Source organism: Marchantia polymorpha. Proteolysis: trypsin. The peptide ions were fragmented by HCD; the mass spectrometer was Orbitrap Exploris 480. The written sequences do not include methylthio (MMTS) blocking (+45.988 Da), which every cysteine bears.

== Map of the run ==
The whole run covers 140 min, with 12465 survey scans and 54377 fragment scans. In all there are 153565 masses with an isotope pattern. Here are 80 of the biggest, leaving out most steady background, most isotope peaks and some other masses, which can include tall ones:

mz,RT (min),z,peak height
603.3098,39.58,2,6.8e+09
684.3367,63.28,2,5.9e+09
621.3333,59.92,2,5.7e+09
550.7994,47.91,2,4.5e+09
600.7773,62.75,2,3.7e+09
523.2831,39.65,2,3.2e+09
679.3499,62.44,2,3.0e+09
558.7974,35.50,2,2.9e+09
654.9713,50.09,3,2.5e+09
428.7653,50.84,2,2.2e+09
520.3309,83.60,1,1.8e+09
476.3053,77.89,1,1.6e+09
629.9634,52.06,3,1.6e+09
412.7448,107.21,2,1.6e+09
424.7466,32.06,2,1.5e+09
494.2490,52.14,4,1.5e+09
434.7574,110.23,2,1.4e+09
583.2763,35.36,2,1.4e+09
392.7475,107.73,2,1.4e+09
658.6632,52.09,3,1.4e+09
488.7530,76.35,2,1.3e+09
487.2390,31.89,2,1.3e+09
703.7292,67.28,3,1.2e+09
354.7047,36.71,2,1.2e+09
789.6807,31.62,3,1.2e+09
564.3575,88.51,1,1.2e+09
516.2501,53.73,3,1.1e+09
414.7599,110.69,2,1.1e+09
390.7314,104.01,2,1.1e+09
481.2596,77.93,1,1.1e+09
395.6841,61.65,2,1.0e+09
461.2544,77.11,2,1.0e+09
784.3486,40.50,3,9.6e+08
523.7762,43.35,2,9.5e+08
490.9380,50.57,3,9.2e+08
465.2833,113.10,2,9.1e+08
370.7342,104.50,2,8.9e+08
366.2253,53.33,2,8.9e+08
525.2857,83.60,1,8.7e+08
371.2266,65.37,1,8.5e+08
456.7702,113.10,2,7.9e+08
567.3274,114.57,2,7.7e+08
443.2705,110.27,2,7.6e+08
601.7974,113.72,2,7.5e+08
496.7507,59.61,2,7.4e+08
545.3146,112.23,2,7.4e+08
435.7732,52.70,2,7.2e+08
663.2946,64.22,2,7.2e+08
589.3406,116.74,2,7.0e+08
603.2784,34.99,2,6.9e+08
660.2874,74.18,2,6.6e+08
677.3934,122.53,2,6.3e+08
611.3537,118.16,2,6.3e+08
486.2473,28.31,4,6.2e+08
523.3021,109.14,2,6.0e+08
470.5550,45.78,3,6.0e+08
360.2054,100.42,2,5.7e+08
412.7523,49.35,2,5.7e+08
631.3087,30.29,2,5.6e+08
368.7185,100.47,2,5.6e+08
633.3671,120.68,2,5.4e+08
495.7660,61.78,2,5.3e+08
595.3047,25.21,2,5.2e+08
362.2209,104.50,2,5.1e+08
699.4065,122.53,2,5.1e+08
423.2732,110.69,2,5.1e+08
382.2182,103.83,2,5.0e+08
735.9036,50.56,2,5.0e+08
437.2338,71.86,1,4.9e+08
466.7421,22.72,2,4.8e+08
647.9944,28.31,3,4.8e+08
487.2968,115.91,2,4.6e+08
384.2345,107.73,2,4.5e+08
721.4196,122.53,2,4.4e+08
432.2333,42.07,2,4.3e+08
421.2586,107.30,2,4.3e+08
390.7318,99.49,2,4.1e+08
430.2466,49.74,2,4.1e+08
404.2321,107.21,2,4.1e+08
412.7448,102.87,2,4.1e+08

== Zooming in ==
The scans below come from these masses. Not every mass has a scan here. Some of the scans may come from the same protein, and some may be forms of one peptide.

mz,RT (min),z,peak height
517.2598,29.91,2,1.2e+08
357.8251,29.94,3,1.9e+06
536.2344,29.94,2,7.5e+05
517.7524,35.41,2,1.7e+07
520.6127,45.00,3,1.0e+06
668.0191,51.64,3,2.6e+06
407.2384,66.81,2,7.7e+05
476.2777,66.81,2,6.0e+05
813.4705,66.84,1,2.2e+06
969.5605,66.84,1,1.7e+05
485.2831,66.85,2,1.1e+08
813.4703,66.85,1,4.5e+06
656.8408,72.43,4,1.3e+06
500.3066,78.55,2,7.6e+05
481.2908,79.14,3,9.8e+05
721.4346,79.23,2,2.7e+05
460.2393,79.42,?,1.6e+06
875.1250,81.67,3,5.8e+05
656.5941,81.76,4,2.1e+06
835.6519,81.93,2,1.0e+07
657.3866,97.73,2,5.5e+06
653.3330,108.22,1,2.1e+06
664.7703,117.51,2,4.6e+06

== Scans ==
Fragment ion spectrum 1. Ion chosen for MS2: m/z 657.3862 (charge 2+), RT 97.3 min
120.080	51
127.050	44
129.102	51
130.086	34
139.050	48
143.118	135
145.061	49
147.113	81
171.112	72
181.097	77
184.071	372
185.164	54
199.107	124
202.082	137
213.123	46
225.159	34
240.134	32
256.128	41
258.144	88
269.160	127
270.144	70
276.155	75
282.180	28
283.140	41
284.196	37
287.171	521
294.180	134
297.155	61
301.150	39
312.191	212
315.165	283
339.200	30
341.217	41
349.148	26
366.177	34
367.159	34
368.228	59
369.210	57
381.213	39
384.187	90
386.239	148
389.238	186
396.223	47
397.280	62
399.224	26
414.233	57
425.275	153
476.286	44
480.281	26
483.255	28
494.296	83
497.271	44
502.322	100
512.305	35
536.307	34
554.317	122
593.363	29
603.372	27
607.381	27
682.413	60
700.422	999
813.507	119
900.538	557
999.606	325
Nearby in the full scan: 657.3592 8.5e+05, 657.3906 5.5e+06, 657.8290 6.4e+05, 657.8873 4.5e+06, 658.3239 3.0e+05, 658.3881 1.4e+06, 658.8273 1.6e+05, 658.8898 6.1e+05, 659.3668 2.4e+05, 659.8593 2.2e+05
Matches:
  GSGLVSIPTILEK (prob. 99%)
Interpreted peaks:
120.080	51	none
127.050	44	b2-H2O
129.102	51	y1-H2O
130.086	34	y1-NH3
139.050	48	none
143.118	135	internal-GL-CO
145.061	49	b2
147.113	81	y1
171.112	72	internal-GL
181.097	77	internal-PT-H2O
184.071	372	b3-H2O
185.164	54	none
199.107	124	internal-PT
202.082	137	b3
213.123	46	none
225.159	34	none
240.134	32	none
256.128	41	none
258.144	88	y2-H2O
269.160	127	none
270.144	70	none
276.155	75	y2
282.180	28	none
283.140	41	none
284.196	37	none
287.171	521	a4
294.180	134	internal-IPT-H2O
297.155	61	b4-H2O
301.150	39	none
312.191	212	internal-IPT
315.165	283	b4
339.200	30	none
341.217	41	none
349.148	26	none
366.177	34	none
367.159	34	none
368.228	59	none
369.210	57	none
381.213	39	none
384.187	90	none
386.239	148	a5
389.238	186	y3
396.223	47	b5-H2O
397.280	62	none
399.224	26	internal-SIPT
414.233	57	b5
425.275	153	internal-IPTI
476.286	44	none
480.281	26	none
483.255	28	b6-H2O
494.296	83	none
497.271	44	none
502.322	100	y4
512.305	35	none
536.307	34	none
554.317	122	internal-PTILE
593.363	29	none
603.372	27	y5
607.381	27	none
682.413	60	y6-H2O
700.422	999	y6
813.507	119	y7
900.538	557	y8
999.606	325	y9

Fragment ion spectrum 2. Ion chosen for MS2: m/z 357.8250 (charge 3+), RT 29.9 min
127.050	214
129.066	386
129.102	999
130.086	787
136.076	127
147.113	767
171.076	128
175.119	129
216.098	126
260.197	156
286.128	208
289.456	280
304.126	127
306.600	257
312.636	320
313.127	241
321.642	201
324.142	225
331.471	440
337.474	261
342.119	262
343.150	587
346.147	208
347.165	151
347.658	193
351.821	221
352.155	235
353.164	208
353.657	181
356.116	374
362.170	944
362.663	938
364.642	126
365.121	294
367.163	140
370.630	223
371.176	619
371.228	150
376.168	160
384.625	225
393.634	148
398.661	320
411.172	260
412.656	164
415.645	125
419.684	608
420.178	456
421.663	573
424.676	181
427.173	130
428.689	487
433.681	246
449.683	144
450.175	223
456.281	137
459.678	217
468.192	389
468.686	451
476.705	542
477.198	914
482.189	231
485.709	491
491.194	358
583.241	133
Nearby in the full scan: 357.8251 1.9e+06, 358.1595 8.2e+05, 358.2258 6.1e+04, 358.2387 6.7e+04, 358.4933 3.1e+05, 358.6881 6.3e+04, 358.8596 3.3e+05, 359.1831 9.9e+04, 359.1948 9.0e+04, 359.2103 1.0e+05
Matches:
  TNDVSEQIK with a calcium ion in place of two protons (+37.947 Da) (unlocalised) (prob. 90%)
Interpreted peaks:
127.050	214	none
129.066	386	none
129.102	999	y1-H2O
130.086	787	y1-NH3
136.076	127	none
147.113	767	y1
171.076	128	none
175.119	129	none
216.098	126	b2
260.197	156	y2
286.128	208	y7+++
289.456	280	none
304.126	127	none
306.600	257	none
312.636	320	y5-H2O++
313.127	241	y5-NH3++
321.642	201	y5++
324.142	225	y8+++
331.471	440	none
337.474	261	none
342.119	262	none
343.150	587	none
346.147	208	none
347.165	151	none
347.658	193	none
351.821	221	precursor-H2O+++
352.155	235	precursor-H2O+++ 13C
353.164	208	none
353.657	181	none
356.116	374	none
362.170	944	y6-H2O++
362.663	938	y6-NH3++
364.642	126	none
365.121	294	none
367.163	140	none
370.630	223	none
371.176	619	y6++
371.228	150	y3-NH3
376.168	160	none
384.625	225	none
393.634	148	none
398.661	320	none
411.172	260	none
412.656	164	none
415.645	125	none
419.684	608	y7-H2O++
420.178	456	y7-NH3++
421.663	573	none
424.676	181	none
427.173	130	none
428.689	487	y7++
433.681	246	none
449.683	144	none
450.175	223	none
456.281	137	none
459.678	217	none
468.192	389	none
468.686	451	none
476.705	542	y8-H2O++
477.198	914	y8-NH3++
482.189	231	none
485.709	491	y8++
491.194	358	none
583.241	133	none

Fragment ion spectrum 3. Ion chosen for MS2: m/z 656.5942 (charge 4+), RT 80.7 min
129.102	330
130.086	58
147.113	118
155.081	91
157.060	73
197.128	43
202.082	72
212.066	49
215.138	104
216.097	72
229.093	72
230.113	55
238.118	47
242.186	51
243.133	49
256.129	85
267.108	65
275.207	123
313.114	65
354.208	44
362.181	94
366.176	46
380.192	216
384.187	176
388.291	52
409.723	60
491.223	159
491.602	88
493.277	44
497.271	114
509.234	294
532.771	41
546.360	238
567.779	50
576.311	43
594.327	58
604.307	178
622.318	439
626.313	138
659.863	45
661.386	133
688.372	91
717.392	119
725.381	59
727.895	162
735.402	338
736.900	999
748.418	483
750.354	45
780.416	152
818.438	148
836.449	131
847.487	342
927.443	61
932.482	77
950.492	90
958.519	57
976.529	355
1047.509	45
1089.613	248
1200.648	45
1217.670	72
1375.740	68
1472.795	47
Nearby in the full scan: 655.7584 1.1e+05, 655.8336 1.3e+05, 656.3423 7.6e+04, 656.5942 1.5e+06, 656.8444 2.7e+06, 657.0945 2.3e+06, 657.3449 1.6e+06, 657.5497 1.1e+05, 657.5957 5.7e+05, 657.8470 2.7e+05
Matches:
  ELHELLTNNSPGTQLEVSDGTLKK (prob. 99%)
Interpreted peaks:
129.102	330	y1-H2O
130.086	58	y1-NH3
147.113	118	y1
155.081	91	internal-PG
157.060	73	none
197.128	43	none
202.082	72	internal-NS
212.066	49	none
215.138	104	a2
216.097	72	internal-TN
229.093	72	internal-NN
230.113	55	internal-TQ
238.118	47	internal-PGT-H2O
242.186	51	internal-LK
243.133	49	b2
256.129	85	internal-PGT
267.108	65	internal-HE
275.207	123	y2
313.114	65	none
354.208	44	none
362.181	94	b3-H2O
366.176	46	none
380.192	216	b3
384.187	176	internal-PGTQ
388.291	52	y3
409.723	60	b7-H2O++
491.223	159	b4-H2O
491.602	88	y14+++
493.277	44	internal-LHEL
497.271	114	internal-PGTQL
509.234	294	b4
532.771	41	b9++
546.360	238	y5
567.779	50	b10-NH3++
576.311	43	none
594.327	58	a5
604.307	178	b5-H2O
622.318	439	b5
626.313	138	internal-PGTQLE
659.863	45	y12++
661.386	133	y6
688.372	91	y13++
717.392	119	b6-H2O
725.381	59	none
727.895	162	y14-H2O++
735.402	338	b6
736.900	999	y14++
748.418	483	y7
750.354	45	none
780.416	152	y15++
818.438	148	b7-H2O
836.449	131	b7
847.487	342	y8
927.443	61	none
932.482	77	b8-H2O
950.492	90	b8
958.519	57	y9-H2O
976.529	355	y9
1047.509	45	b9-NH3
1089.613	248	y10
1200.648	45	y11-NH3
1217.670	72	y11
1375.740	68	y13
1472.795	47	y14

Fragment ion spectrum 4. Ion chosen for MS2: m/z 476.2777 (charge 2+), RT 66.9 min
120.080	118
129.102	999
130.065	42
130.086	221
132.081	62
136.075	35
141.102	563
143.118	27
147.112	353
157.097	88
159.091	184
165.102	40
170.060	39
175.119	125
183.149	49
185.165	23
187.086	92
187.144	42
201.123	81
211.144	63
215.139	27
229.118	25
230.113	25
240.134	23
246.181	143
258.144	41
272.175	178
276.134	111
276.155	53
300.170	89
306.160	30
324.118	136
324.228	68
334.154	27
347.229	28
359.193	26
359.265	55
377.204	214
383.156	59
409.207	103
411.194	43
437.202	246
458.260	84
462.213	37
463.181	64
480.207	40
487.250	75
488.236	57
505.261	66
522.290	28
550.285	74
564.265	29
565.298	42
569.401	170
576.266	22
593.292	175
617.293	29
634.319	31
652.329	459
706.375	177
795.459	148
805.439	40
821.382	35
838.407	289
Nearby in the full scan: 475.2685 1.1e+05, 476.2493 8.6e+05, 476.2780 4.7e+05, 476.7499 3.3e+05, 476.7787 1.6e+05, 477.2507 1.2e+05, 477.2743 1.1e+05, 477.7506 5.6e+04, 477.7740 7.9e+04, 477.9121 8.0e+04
Matches:
  GVE[-18.0106]DPLLVK (prob. 45%)
  GVED[-18.0106]PLLVK (prob. 45%)
Localization is not certain.
Interpreted peaks, assuming the first:
120.080	118	none
129.102	999	a2
130.065	42	none
130.086	221	y1-NH3
132.081	62	none
136.075	35	none
141.102	563	none
143.118	27	none
147.112	353	y1
157.097	88	b2
159.091	184	none
165.102	40	none
170.060	39	none
175.119	125	none
183.149	49	none
185.165	23	none
187.086	92	none
187.144	42	none
201.123	81	none
211.144	63	none
215.139	27	none
229.118	25	none
230.113	25	none
240.134	23	a3
246.181	143	y2
258.144	41	none
272.175	178	none
276.134	111	none
276.155	53	none
300.170	89	none
306.160	30	none
324.118	136	internal-E[-18.0106]DP
324.228	68	internal-PLL
334.154	27	none
347.229	28	none
359.193	26	none
359.265	55	y3
377.204	214	none
383.156	59	b4
409.207	103	none
411.194	43	none
437.202	246	internal-E[-18.0106]DPL
458.260	84	none
462.213	37	none
463.181	64	none
480.207	40	b5
487.250	75	none
488.236	57	none
505.261	66	none
522.290	28	none
550.285	74	none
564.265	29	none
565.298	42	a6
569.401	170	y5
576.266	22	none
593.292	175	b6
617.293	29	none
634.319	31	none
652.329	459	none
706.375	177	b7
795.459	148	y7
805.439	40	b8
821.382	35	none
838.407	289	none

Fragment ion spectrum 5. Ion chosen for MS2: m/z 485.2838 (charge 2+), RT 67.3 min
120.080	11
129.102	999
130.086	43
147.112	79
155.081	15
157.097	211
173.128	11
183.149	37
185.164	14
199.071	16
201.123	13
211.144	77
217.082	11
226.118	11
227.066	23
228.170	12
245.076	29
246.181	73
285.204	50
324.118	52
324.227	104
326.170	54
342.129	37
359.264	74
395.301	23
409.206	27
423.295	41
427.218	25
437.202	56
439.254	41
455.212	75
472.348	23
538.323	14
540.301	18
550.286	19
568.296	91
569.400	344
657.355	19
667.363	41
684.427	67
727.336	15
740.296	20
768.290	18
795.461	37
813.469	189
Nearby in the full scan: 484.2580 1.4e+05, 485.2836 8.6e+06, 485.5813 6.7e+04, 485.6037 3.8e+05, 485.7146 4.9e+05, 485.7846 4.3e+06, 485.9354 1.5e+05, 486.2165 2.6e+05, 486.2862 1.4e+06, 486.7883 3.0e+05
Matches:
  GVEDPLLVK (prob. 99%)
Interpreted peaks:
120.080	11	none
129.102	999	a2
130.086	43	y1-NH3
147.112	79	y1
155.081	15	none
157.097	211	b2
173.128	11	none
183.149	37	internal-PL-CO
185.164	14	none
199.071	16	none
201.123	13	none
211.144	77	internal-PL
217.082	11	internal-ED-CO
226.118	11	none
227.066	23	internal-ED-H2O
228.170	12	y2-H2O
245.076	29	internal-ED
246.181	73	y2
285.204	50	y5++
324.118	52	internal-EDP-H2O
324.227	104	internal-PLL
326.170	54	internal-DPL
342.129	37	internal-EDP
359.264	74	y3
395.301	23	none
409.206	27	none
423.295	41	internal-PLLV
427.218	25	none
437.202	56	none
439.254	41	internal-DPLL
455.212	75	internal-EDPL
472.348	23	y4
538.323	14	none
540.301	18	none
550.286	19	none
568.296	91	none
569.400	344	y5
657.355	19	none
667.363	41	none
684.427	67	y6
727.336	15	none
740.296	20	none
768.290	18	none
795.461	37	y7-H2O
813.469	189	y7

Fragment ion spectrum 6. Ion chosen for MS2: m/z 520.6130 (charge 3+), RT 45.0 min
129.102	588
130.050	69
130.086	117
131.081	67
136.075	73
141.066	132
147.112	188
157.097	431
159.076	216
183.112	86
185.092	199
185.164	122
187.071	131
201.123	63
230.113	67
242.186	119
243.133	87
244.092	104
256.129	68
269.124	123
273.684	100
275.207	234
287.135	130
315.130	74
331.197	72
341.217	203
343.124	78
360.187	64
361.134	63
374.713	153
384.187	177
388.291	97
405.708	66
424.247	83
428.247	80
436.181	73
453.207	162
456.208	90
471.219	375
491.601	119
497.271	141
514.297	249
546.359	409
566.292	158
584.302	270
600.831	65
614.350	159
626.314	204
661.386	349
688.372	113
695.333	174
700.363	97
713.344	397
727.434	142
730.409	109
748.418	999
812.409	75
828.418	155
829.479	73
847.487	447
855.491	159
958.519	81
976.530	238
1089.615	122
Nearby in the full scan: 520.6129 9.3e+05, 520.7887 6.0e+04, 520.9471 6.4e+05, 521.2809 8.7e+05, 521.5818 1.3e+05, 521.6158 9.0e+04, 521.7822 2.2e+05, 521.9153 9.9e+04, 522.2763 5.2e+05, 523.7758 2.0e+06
Against scan 3, this peptide measures about 1063.53 Da lighter. Shared peaks include that scan's y5, y6, y7, y8, y9, y10, y13++ and y14+++.
Matches:
  SPGTQLEVSDGTLKK (prob. 98%)
Interpreted peaks:
129.102	588	y1-H2O
130.050	69	none
130.086	117	y1-NH3
131.081	67	internal-GT-CO
136.075	73	none
141.066	132	internal-GT-H2O
147.112	188	y1
157.097	431	a2
159.076	216	internal-GT
183.112	86	none
185.092	199	b2
185.164	122	none
187.071	131	none
201.123	63	none
230.113	67	internal-TQ
242.186	119	internal-LK
243.133	87	internal-LE
244.092	104	none
256.129	68	internal-PGT
269.124	123	internal-GTQ-H2O
273.684	100	y5++
275.207	234	y2
287.135	130	internal-GTQ
315.130	74	none
331.197	72	y6++
341.217	203	none
343.124	78	none
360.187	64	none
361.134	63	internal-SDGT
374.713	153	y7++
384.187	177	internal-PGTQ
388.291	97	y3
405.708	66	none
424.247	83	y8++
428.247	80	none
436.181	73	none
453.207	162	b5-H2O
456.208	90	none
471.219	375	b5
491.601	119	y14+++
497.271	141	internal-PGTQL
514.297	249	none
546.359	409	y5
566.292	158	b6-H2O
584.302	270	b6
600.831	65	y11-NH3++
614.350	159	none
626.314	204	internal-PGTQLE
661.386	349	y6
688.372	113	y13++
695.333	174	b7-H2O
700.363	97	none
713.344	397	b7
727.434	142	none
730.409	109	y7-H2O
748.418	999	y7
812.409	75	b8
828.418	155	none
829.479	73	y8-H2O
847.487	447	y8
855.491	159	none
958.519	81	y9-H2O
976.530	238	y9
1089.615	122	y10

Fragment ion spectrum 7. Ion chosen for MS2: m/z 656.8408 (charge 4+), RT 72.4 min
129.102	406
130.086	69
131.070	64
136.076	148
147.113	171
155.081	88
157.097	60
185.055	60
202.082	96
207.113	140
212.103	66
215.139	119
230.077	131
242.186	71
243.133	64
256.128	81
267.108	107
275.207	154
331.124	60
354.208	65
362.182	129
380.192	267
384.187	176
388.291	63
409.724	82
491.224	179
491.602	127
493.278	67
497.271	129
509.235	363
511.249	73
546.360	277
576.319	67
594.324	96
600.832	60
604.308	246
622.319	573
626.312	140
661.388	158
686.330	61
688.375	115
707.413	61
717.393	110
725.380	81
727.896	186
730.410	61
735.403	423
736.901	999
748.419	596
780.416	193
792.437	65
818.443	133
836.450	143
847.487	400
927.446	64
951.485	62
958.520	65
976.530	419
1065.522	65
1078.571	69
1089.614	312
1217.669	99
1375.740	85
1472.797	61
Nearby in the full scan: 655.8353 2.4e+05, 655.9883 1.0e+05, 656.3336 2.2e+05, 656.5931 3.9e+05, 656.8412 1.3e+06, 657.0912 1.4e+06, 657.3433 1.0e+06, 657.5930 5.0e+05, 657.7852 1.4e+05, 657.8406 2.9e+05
Against scan 3, the neutral mass is about 0.99 Da heavier. Recurring here: that scan's y10, y11, y13, y13++, y14, y14++, y14+++ and y15++. Moved by the same mass: scan 3's b8 to 951.485.
Matches:
  ELHELLTN[+0.9840]NSPGTQLEVSDGTLKK (prob. 55%)
  ELHELLTNN[+0.9840]SPGTQLEVSDGTLKK (prob. 40%)
Localization is not certain.
Interpreted peaks, assuming the first:
129.102	406	y1-H2O
130.086	69	y1-NH3
131.070	64	none
136.076	148	none
147.113	171	y1
155.081	88	internal-PG
157.097	60	none
185.055	60	none
202.082	96	internal-NS
207.113	140	none
212.103	66	none
215.139	119	a2
230.077	131	internal-N[+0.9840]N
242.186	71	internal-LK
243.133	64	b2
256.128	81	internal-PGT
267.108	107	internal-HE
275.207	154	y2
331.124	60	internal-TN[+0.9840]N
354.208	65	none
362.182	129	b3-H2O
380.192	267	b3
384.187	176	internal-PGTQ
388.291	63	y3
409.724	82	b7-H2O++
491.224	179	b4-H2O
491.602	127	y14+++
493.278	67	internal-LHEL
497.271	129	internal-PGTQL
509.235	363	b4
511.249	73	none
546.360	277	y5
576.319	67	none
594.324	96	a5
600.832	60	y11-NH3++
604.308	246	b5-H2O
622.319	573	b5
626.312	140	internal-PGTQLE
661.388	158	y6
686.330	61	none
688.375	115	y13++
707.413	61	a6
717.393	110	b6-H2O
725.380	81	none
727.896	186	y14-H2O++
730.410	61	y7-H2O
735.403	423	b6
736.901	999	y14++
748.419	596	y7
780.416	193	y15++
792.437	65	none
818.443	133	b7-H2O
836.450	143	b7
847.487	400	y8
927.446	64	none
951.485	62	b8
958.520	65	y9-H2O
976.530	419	y9
1065.522	65	b9
1078.571	69	none
1089.614	312	y10
1217.669	99	y11
1375.740	85	y13
1472.797	61	y14

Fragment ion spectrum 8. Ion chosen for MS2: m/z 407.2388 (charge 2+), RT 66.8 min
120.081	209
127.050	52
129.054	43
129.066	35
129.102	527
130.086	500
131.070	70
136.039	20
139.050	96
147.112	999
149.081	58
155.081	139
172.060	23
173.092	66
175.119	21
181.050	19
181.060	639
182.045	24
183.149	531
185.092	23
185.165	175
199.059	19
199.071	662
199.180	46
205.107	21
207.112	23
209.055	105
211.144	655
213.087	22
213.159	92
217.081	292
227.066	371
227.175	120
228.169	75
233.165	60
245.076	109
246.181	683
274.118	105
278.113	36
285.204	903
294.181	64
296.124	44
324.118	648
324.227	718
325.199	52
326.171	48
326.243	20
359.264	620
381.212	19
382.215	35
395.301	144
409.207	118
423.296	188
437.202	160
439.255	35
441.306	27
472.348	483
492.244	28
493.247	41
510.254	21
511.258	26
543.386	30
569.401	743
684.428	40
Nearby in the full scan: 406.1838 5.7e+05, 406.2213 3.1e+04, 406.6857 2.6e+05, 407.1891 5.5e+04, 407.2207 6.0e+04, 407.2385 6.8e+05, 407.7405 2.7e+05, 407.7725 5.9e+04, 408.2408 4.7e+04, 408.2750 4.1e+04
Compared with scan 5, the neutral mass is about 156.09 Da lighter. The peaks in common include that scan's y1, y2, y3, y4, y5, y5++ and y6.
Matches:
  EDPLLVK (prob. 99%)
Interpreted peaks:
120.081	209	none
127.050	52	none
129.054	43	none
129.066	35	none
129.102	527	y1-H2O
130.086	500	y1-NH3
131.070	70	none
136.039	20	none
139.050	96	none
147.112	999	y1
149.081	58	none
155.081	139	none
172.060	23	none
173.092	66	none
175.119	21	none
181.050	19	none
181.060	639	none
182.045	24	none
183.149	531	internal-PL-CO
185.092	23	internal-DP-CO
185.165	175	internal-LV-CO
199.059	19	none
199.071	662	none
199.180	46	internal-LL-CO
205.107	21	none
207.112	23	none
209.055	105	none
211.144	655	internal-PL
213.087	22	internal-DP
213.159	92	internal-LV
217.081	292	a2
227.066	371	b2-H2O
227.175	120	internal-LL
228.169	75	y2-H2O
233.165	60	none
245.076	109	b2
246.181	683	y2
274.118	105	none
278.113	36	none
285.204	903	y5++
294.181	64	none
296.124	44	none
324.118	648	b3-H2O
324.227	718	internal-PLL
325.199	52	none
326.171	48	internal-DPL
326.243	20	internal-LLV
359.264	620	y3
381.212	19	none
382.215	35	none
395.301	144	none
409.207	118	none
423.296	188	internal-PLLV
437.202	160	b4-H2O
439.255	35	internal-DPLL
441.306	27	none
472.348	483	y4
492.244	28	none
493.247	41	none
510.254	21	none
511.258	26	none
543.386	30	none
569.401	743	y5
684.428	40	y6

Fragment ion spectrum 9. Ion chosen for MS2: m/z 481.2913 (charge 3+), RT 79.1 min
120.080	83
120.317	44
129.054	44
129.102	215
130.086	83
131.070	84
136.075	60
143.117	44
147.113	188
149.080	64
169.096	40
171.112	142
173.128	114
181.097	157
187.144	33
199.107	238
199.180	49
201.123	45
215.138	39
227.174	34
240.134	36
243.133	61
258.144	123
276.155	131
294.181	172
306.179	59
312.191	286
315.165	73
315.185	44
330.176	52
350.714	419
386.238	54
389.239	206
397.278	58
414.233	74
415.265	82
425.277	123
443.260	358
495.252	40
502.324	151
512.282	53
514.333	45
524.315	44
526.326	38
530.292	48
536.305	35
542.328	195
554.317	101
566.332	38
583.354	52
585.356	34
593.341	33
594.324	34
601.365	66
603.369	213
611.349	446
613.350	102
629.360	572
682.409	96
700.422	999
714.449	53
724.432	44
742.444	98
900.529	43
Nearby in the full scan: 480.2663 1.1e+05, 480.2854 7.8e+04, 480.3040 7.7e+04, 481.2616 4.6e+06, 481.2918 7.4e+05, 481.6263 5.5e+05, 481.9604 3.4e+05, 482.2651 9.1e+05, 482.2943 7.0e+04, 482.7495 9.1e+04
Compared with scan 1, this peptide measures about 128.09 Da heavier. Recurring here: that scan's y1, y2, y3, y4, y5, y6 and y8. Moved by the same mass: scan 1's b3 to 330.176 (b4 here), b4 to 443.260 (b5 here), b5 to 542.328 (b6 here).
Matches:
  KGSGLVSIPTILEK (prob. 99%)
Interpreted peaks:
120.080	83	none
120.317	44	none
129.054	44	none
129.102	215	y1-H2O
130.086	83	y1-NH3
131.070	84	none
136.075	60	none
143.117	44	internal-GL-CO
147.113	188	y1
149.080	64	none
169.096	40	b2-NH3
171.112	142	internal-GL
173.128	114	internal-SI-CO
181.097	157	internal-PT-H2O
187.144	33	internal-TI-CO
199.107	238	internal-PT
199.180	49	internal-IL-CO
201.123	45	internal-SI
215.138	39	internal-TI
227.174	34	internal-IL
240.134	36	none
243.133	61	internal-LE
258.144	123	y2-H2O
276.155	131	y2
294.181	172	internal-IPT-H2O
306.179	59	b7-H2O++
312.191	286	internal-IPT
315.165	73	internal-GSGL
315.185	44	b7++
330.176	52	b4
350.714	419	y6++
386.238	54	none
389.239	206	y3
397.278	58	none
414.233	74	none
415.265	82	a5
425.277	123	internal-IPTI
443.260	358	b5
495.252	40	none
502.324	151	y4
512.282	53	none
514.333	45	a6
524.315	44	b6-H2O
526.326	38	none
530.292	48	none
536.305	35	none
542.328	195	b6
554.317	101	internal-PTILE
566.332	38	none
583.354	52	none
585.356	34	y11++
593.341	33	none
594.324	34	none
601.365	66	a7
603.369	213	y5
611.349	446	b7-H2O
613.350	102	none
629.360	572	b7
682.409	96	y6-H2O
700.422	999	y6
714.449	53	a8
724.432	44	b8-H2O
742.444	98	b8
900.529	43	y8

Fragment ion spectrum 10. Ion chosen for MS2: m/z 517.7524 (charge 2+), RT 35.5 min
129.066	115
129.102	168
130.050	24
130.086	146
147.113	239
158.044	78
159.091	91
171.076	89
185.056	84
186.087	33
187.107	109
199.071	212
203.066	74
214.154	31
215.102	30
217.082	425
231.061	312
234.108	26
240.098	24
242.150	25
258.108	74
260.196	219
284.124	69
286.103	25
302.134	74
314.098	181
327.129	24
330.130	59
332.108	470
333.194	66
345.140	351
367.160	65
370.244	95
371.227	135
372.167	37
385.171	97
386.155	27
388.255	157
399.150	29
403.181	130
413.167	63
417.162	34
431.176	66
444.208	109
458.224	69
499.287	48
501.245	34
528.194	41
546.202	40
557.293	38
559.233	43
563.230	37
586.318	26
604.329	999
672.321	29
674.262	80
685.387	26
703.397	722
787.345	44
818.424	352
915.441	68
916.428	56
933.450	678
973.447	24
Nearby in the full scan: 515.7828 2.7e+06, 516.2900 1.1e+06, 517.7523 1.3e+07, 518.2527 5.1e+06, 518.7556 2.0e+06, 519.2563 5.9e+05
Matches:
  TN[+0.9840]DVSEQIK (prob. 99%)
Interpreted peaks:
129.066	115	none
129.102	168	y1-H2O
130.050	24	none
130.086	146	y1-NH3
147.113	239	y1
158.044	78	none
159.091	91	none
171.076	89	none
185.056	84	none
186.087	33	none
187.107	109	internal-VS
199.071	212	b2-H2O
203.066	74	internal-N[+0.9840]D-CO
214.154	31	internal-QI-CO
215.102	30	internal-DV
217.082	425	b2
231.061	312	internal-N[+0.9840]D
234.108	26	none
240.098	24	internal-EQ-H2O
242.150	25	internal-QI
258.108	74	internal-EQ
260.196	219	y2
284.124	69	internal-DVS-H2O
286.103	25	none
302.134	74	internal-DVS
314.098	181	b3-H2O
327.129	24	internal-SEQ-H2O
330.130	59	internal-N[+0.9840]DV
332.108	470	b3
333.194	66	none
345.140	351	internal-SEQ
367.160	65	none
370.244	95	y3-H2O
371.227	135	y3-NH3
372.167	37	none
385.171	97	none
386.155	27	none
388.255	157	y3
399.150	29	none
403.181	130	a4
413.167	63	b4-H2O
417.162	34	internal-N[+0.9840]DVS
431.176	66	b4
444.208	109	internal-VSEQ
458.224	69	y8-H2O++
499.287	48	y4-H2O
501.245	34	none
528.194	41	none
546.202	40	none
557.293	38	none
559.233	43	none
563.230	37	none
586.318	26	y5-H2O
604.329	999	y5
672.321	29	none
674.262	80	none
685.387	26	y6-H2O
703.397	722	y6
787.345	44	none
818.424	352	y7
915.441	68	y8-H2O
916.428	56	y8-NH3
933.450	678	y8
973.447	24	none

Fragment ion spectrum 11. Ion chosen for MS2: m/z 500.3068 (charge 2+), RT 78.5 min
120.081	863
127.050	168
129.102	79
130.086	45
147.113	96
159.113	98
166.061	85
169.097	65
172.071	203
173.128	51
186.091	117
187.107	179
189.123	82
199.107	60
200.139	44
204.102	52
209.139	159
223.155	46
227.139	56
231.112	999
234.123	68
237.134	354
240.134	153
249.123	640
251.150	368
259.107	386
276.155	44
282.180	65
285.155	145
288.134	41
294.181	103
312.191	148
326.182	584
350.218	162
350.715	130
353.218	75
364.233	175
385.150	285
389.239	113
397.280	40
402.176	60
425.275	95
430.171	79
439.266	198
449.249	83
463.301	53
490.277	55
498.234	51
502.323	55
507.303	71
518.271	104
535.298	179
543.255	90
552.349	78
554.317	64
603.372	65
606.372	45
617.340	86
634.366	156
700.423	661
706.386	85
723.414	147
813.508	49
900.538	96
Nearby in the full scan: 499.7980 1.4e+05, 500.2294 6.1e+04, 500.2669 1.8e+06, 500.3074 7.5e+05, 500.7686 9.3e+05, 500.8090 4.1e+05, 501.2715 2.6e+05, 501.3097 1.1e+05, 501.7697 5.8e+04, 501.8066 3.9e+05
Relative to scan 1, the neutral mass is about 314.16 Da lighter. The peaks in common include that scan's y1, y2, y3, y4, y5, y6, y7 and y8.
Matches:
  VSIPTILEK (prob. 99%)
Interpreted peaks:
120.081	863	none
127.050	168	none
129.102	79	y1-H2O
130.086	45	y1-NH3
147.113	96	y1
159.113	98	a2
166.061	85	none
169.097	65	b2-H2O
172.071	203	none
173.128	51	none
186.091	117	none
187.107	179	b2
189.123	82	none
199.107	60	none
200.139	44	none
204.102	52	none
209.139	159	none
223.155	46	none
227.139	56	none
231.112	999	none
234.123	68	none
237.134	354	none
240.134	153	none
249.123	640	none
251.150	368	none
259.107	386	none
276.155	44	y2
282.180	65	b3-H2O
285.155	145	none
288.134	41	none
294.181	103	none
312.191	148	none
326.182	584	none
350.218	162	none
350.715	130	y6++
353.218	75	none
364.233	175	none
385.150	285	none
389.239	113	y3
397.280	40	none
402.176	60	none
425.275	95	none
430.171	79	none
439.266	198	none
449.249	83	none
463.301	53	none
490.277	55	none
498.234	51	none
502.323	55	y4
507.303	71	none
518.271	104	none
535.298	179	none
543.255	90	none
552.349	78	none
554.317	64	none
603.372	65	y5
606.372	45	none
617.340	86	none
634.366	156	none
700.423	661	y6
706.386	85	none
723.414	147	none
813.508	49	y7
900.538	96	y8

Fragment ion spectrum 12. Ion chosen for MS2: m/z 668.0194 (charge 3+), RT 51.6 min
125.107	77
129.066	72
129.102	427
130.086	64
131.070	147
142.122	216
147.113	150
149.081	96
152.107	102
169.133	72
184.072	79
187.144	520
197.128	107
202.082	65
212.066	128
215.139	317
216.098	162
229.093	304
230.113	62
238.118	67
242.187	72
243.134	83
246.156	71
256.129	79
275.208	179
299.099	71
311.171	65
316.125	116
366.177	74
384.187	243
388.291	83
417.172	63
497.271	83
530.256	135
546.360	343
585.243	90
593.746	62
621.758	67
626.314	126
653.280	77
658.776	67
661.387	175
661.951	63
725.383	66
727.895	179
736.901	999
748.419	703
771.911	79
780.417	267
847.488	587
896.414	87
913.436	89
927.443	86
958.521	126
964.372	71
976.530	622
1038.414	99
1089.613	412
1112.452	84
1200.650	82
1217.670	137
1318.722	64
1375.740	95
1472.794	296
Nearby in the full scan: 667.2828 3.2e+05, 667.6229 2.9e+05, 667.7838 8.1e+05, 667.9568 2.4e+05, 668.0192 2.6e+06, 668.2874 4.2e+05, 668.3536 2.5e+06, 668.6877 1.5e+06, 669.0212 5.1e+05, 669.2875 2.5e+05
Relative to scan 6, this peptide measures about 442.22 Da heavier. The peaks in common include scan 6's y2, y3, y5, y6, y7, y8, y9 and y10. Moved by the same mass: that scan's b5 to 913.436 (b9 here).
Matches:
  LTNNSPGTQLEVSDGTLKK (prob. 99%)
Interpreted peaks:
125.107	77	none
129.066	72	none
129.102	427	y1-H2O
130.086	64	y1-NH3
131.070	147	none
142.122	216	none
147.113	150	y1
149.081	96	none
152.107	102	none
169.133	72	none
184.072	79	internal-NS-H2O
187.144	520	a2
197.128	107	b2-H2O
202.082	65	internal-NS
212.066	128	none
215.139	317	b2
216.098	162	internal-TN
229.093	304	internal-NN
230.113	62	internal-TQ
238.118	67	internal-PGT-H2O
242.187	72	internal-LK
243.134	83	internal-LE
246.156	71	none
256.129	79	internal-PGT
275.208	179	y2
299.099	71	none
311.171	65	b3-H2O
316.125	116	internal-NNS
366.177	74	none
384.187	243	internal-PGTQ
388.291	83	y3
417.172	63	internal-TNNS
497.271	83	internal-PGTQL
530.256	135	b5
546.360	343	y5
585.243	90	none
593.746	62	none
621.758	67	none
626.314	126	internal-PGTQLE
653.280	77	none
658.776	67	none
661.387	175	y6
661.951	63	none
725.383	66	none
727.895	179	y14-H2O++
736.901	999	y14++
748.419	703	y7
771.911	79	y15-NH3++
780.417	267	y15++
847.488	587	y8
896.414	87	b9-NH3
913.436	89	b9
927.443	86	none
958.521	126	y9-H2O
964.372	71	none
976.530	622	y9
1038.414	99	none
1089.613	412	y10
1112.452	84	none
1200.650	82	y11-NH3
1217.670	137	y11
1318.722	64	y12
1375.740	95	y13
1472.794	296	y14

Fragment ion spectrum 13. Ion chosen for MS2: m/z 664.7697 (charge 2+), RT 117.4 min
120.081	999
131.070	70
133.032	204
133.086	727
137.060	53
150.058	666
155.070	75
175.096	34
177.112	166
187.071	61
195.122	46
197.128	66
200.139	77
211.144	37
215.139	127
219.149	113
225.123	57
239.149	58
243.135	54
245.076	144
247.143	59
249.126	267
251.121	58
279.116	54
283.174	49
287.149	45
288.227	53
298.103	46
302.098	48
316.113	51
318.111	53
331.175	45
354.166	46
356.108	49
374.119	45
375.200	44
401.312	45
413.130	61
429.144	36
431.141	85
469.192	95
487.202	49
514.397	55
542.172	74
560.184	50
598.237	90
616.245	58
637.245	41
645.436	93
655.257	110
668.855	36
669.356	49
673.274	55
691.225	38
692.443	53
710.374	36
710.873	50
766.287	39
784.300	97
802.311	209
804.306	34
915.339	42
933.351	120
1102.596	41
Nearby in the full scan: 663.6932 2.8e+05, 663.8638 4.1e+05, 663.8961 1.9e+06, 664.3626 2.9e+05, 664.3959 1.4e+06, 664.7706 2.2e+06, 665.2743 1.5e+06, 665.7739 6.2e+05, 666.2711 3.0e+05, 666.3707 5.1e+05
Matches:
  ELEDEGEMFVM (prob. 99%)
Interpreted peaks:
120.081	999	Imm-F
131.070	70	none
133.032	204	none
133.086	727	none
137.060	53	none
150.058	666	y1
155.070	75	none
175.096	34	none
177.112	166	none
187.071	61	internal-EG
195.122	46	none
197.128	66	none
200.139	77	none
211.144	37	none
215.139	127	a2
219.149	113	internal-FV-CO
225.123	57	b2-H2O
239.149	58	none
243.135	54	b2
245.076	144	internal-ED
247.143	59	internal-FV
249.126	267	y2
251.121	58	internal-MF-CO
279.116	54	internal-MF
283.174	49	none
287.149	45	none
288.227	53	none
298.103	46	internal-EGE-H2O
302.098	48	internal-DEG
316.113	51	internal-EGE
318.111	53	internal-GEM
331.175	45	none
354.166	46	b3-H2O
356.108	49	internal-EDE-H2O
374.119	45	internal-EDE
375.200	44	none
401.312	45	none
413.130	61	none
429.144	36	none
431.141	85	internal-EDEG
469.192	95	b4-H2O
487.202	49	b4
514.397	55	none
542.172	74	none
560.184	50	none
598.237	90	b5-H2O
616.245	58	b5
637.245	41	none
645.436	93	none
655.257	110	b6-H2O
668.855	36	none
669.356	49	none
673.274	55	b6
691.225	38	none
692.443	53	none
710.374	36	none
710.873	50	none
766.287	39	none
784.300	97	b7-H2O
802.311	209	b7
804.306	34	none
915.339	42	b8-H2O
933.351	120	b8
1102.596	41	none

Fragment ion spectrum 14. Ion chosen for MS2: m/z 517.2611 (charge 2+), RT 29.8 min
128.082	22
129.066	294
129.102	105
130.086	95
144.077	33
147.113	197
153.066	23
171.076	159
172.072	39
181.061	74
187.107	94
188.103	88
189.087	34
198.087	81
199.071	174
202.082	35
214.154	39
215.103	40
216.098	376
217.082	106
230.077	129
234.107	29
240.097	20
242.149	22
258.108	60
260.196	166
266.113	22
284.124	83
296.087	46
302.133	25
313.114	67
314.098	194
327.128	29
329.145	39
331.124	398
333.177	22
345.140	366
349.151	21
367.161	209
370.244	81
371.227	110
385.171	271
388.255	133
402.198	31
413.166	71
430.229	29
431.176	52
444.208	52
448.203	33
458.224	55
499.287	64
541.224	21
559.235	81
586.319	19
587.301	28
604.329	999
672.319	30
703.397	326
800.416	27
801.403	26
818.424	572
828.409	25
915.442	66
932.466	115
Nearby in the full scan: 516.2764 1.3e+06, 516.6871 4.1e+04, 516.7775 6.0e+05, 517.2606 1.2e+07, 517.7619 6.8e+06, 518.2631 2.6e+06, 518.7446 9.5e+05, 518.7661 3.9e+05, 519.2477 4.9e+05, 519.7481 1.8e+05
Relative to scan 10, the neutral mass is about 0.98 Da lighter. The peaks in common include scan 10's y1, y2, y3, y5, y6 and y7. Moved by the same mass: that scan's b2 to 216.098, b3 to 331.124, y8 to 932.466.
Matches:
  TNDVSEQIK (prob. 99%)
Interpreted peaks:
128.082	22	none
129.066	294	none
129.102	105	y1-H2O
130.086	95	y1-NH3
144.077	33	none
147.113	197	y1
153.066	23	none
171.076	159	none
172.072	39	none
181.061	74	none
187.107	94	internal-VS
188.103	88	a2
189.087	34	internal-SE-CO
198.087	81	b2-H2O
199.071	174	b2-NH3
202.082	35	internal-ND-CO
214.154	39	internal-QI-CO
215.103	40	internal-DV
216.098	376	b2
217.082	106	internal-SE
230.077	129	internal-ND
234.107	29	none
240.097	20	internal-EQ-H2O
242.149	22	internal-QI
258.108	60	internal-EQ
260.196	166	y2
266.113	22	none
284.124	83	internal-DVS-H2O
296.087	46	none
302.133	25	internal-DVS
313.114	67	b3-H2O
314.098	194	b3-NH3
327.128	29	internal-SEQ-H2O
329.145	39	internal-NDV
331.124	398	b3
333.177	22	none
345.140	366	internal-SEQ
349.151	21	none
367.161	209	none
370.244	81	y3-H2O
371.227	110	y3-NH3
385.171	271	none
388.255	133	y3
402.198	31	none
413.166	71	b4-NH3
430.229	29	none
431.176	52	internal-DVSE
444.208	52	internal-VSEQ
448.203	33	none
458.224	55	y8-NH3++
499.287	64	y4-H2O
541.224	21	none
559.235	81	none
586.319	19	y5-H2O
587.301	28	y5-NH3
604.329	999	y5
672.319	30	none
703.397	326	y6
800.416	27	y7-H2O
801.403	26	y7-NH3
818.424	572	y7
828.409	25	none
915.442	66	y8-NH3
932.466	115	y8

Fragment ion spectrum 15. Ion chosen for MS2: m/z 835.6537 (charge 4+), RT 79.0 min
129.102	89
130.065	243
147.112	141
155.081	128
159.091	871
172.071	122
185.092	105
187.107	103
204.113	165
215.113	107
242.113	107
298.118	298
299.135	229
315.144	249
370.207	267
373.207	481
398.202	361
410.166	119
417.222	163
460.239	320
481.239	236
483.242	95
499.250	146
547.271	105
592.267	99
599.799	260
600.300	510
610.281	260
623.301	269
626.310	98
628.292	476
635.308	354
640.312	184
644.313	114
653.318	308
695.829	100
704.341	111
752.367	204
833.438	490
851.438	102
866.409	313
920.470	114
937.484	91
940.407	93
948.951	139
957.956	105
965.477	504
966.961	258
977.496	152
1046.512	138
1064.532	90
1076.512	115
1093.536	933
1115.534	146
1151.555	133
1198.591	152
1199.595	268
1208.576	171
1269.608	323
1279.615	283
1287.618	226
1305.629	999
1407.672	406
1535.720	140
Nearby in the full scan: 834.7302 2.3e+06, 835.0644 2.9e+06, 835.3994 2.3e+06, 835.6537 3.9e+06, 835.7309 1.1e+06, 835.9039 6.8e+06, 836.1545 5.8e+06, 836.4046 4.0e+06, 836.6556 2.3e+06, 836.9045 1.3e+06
Matches: not identified

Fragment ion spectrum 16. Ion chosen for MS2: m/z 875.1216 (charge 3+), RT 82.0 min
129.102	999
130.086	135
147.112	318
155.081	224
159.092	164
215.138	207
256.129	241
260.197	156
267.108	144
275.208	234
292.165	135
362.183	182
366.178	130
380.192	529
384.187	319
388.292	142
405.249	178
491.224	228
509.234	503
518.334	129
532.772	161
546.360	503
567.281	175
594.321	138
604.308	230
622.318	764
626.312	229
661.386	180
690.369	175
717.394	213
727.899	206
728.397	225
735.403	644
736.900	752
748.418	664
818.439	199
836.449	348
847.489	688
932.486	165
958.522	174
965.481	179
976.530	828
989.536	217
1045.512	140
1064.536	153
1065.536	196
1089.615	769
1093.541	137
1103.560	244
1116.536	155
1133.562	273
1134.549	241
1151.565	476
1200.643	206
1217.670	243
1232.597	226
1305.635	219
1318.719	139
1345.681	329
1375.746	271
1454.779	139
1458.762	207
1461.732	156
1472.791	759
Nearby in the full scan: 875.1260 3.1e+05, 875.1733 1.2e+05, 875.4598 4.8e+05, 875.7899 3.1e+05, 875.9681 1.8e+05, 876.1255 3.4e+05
Same neutral mass as scan 3, at another charge. The peaks in common include that scan's y7, y8, y9, y10, y11, y13, y14 and y14++.
Matches:
  ELHELLTNNSPGTQLEVSDGTLKK (prob. 99%)
Interpreted peaks:
129.102	999	y1-H2O
130.086	135	y1-NH3
147.112	318	y1
155.081	224	internal-PG
159.092	164	none
215.138	207	a2
256.129	241	internal-PGT
260.197	156	none
267.108	144	internal-HE
275.208	234	y2
292.165	135	none
362.183	182	b3-H2O
366.178	130	none
380.192	529	b3
384.187	319	internal-PGTQ
388.292	142	y3
405.249	178	none
491.224	228	b4-H2O
509.234	503	b4
518.334	129	none
532.772	161	b9++
546.360	503	y5
567.281	175	b10-H2O++
594.321	138	a5
604.308	230	b5-H2O
622.318	764	b5
626.312	229	internal-PGTQLE
661.386	180	y6
690.369	175	none
717.394	213	b6-H2O
727.899	206	y14-H2O++
728.397	225	y14-H2O++ 13C
735.403	644	b6
736.900	752	y14++
748.418	664	y7
818.439	199	b7-H2O
836.449	348	b7
847.489	688	y8
932.486	165	b8-H2O
958.522	174	y9-H2O
965.481	179	none
976.530	828	y9
989.536	217	none
1045.512	140	none
1064.536	153	b9
1065.536	196	b9 13C
1089.615	769	y10
1093.541	137	none
1103.560	244	none
1116.536	155	none
1133.562	273	b10-H2O
1134.549	241	b10-NH3
1151.565	476	b10
1200.643	206	y11-NH3
1217.670	243	y11
1232.597	226	none
1305.635	219	b12
1318.719	139	y12
1345.681	329	none
1375.746	271	y13
1454.779	139	y14-H2O
1458.762	207	none
1461.732	156	none
1472.791	759	y14

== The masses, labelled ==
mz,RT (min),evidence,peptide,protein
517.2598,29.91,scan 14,TNDVSEQIK,Uncharacterized protein (A0A176WCI0)
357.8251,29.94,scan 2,"TNDVSEQIK plus a calcium ion in place of two protons (+37.947 Da), site not determined",Uncharacterized protein (A0A176WCI0)
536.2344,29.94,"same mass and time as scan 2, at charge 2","TNDVSEQIK plus a calcium ion in place of two protons (+37.947 Da), site not determined",Uncharacterized protein (A0A176WCI0)
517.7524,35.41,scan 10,TN[+0.9840]DVSEQIK,Uncharacterized protein (A0A176WCI0)
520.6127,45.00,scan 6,SPGTQLEVSDGTLKK,Uncharacterized protein (A0A176WCI0)
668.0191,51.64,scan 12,LTNNSPGTQLEVSDGTLKK,Uncharacterized protein (A0A176WCI0)
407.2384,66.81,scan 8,EDPLLVK,Uncharacterized protein (A0A176WCI0)
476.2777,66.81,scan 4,GVE[-18.0106]DPLLVK (site uncertain),Uncharacterized protein (A0A176WCI0)
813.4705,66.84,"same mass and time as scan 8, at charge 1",EDPLLVK,Uncharacterized protein (A0A176WCI0)
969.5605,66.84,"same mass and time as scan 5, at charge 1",GVEDPLLVK,Uncharacterized protein (A0A176WCI0)
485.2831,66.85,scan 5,GVEDPLLVK,Uncharacterized protein (A0A176WCI0)
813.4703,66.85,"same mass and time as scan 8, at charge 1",EDPLLVK,Uncharacterized protein (A0A176WCI0)
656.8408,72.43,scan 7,ELHELLTN[+0.9840]NSPGTQLEVSDGTLKK (site uncertain),Uncharacterized protein (A0A176WCI0)
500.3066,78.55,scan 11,VSIPTILEK,Uncharacterized protein (A0A176WCI0)
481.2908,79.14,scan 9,KGSGLVSIPTILEK,Uncharacterized protein (A0A176WCI0)
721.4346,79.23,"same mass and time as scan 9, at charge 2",KGSGLVSIPTILEK,Uncharacterized protein (A0A176WCI0)
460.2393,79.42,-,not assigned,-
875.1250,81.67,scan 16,ELHELLTNNSPGTQLEVSDGTLKK,Uncharacterized protein (A0A176WCI0)
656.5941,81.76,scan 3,ELHELLTNNSPGTQLEVSDGTLKK,Uncharacterized protein (A0A176WCI0)
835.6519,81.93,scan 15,not assigned,-
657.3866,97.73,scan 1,GSGLVSIPTILEK,Uncharacterized protein (A0A176WCI0)
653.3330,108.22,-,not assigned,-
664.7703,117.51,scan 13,ELEDEGEMFVM,Uncharacterized protein (A0A176WCI0)

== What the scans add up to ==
- Scans 1, 2, 3, 4, 5, 6, 7, 8, 9, 10, 11, 12, 13, 14 and 16: 10 peptides of Uncharacterized protein (AXG93_773s1860, A0A176WCI0). These scans cover residues 4-21, 38-48 and 66-103 of its 400 residues.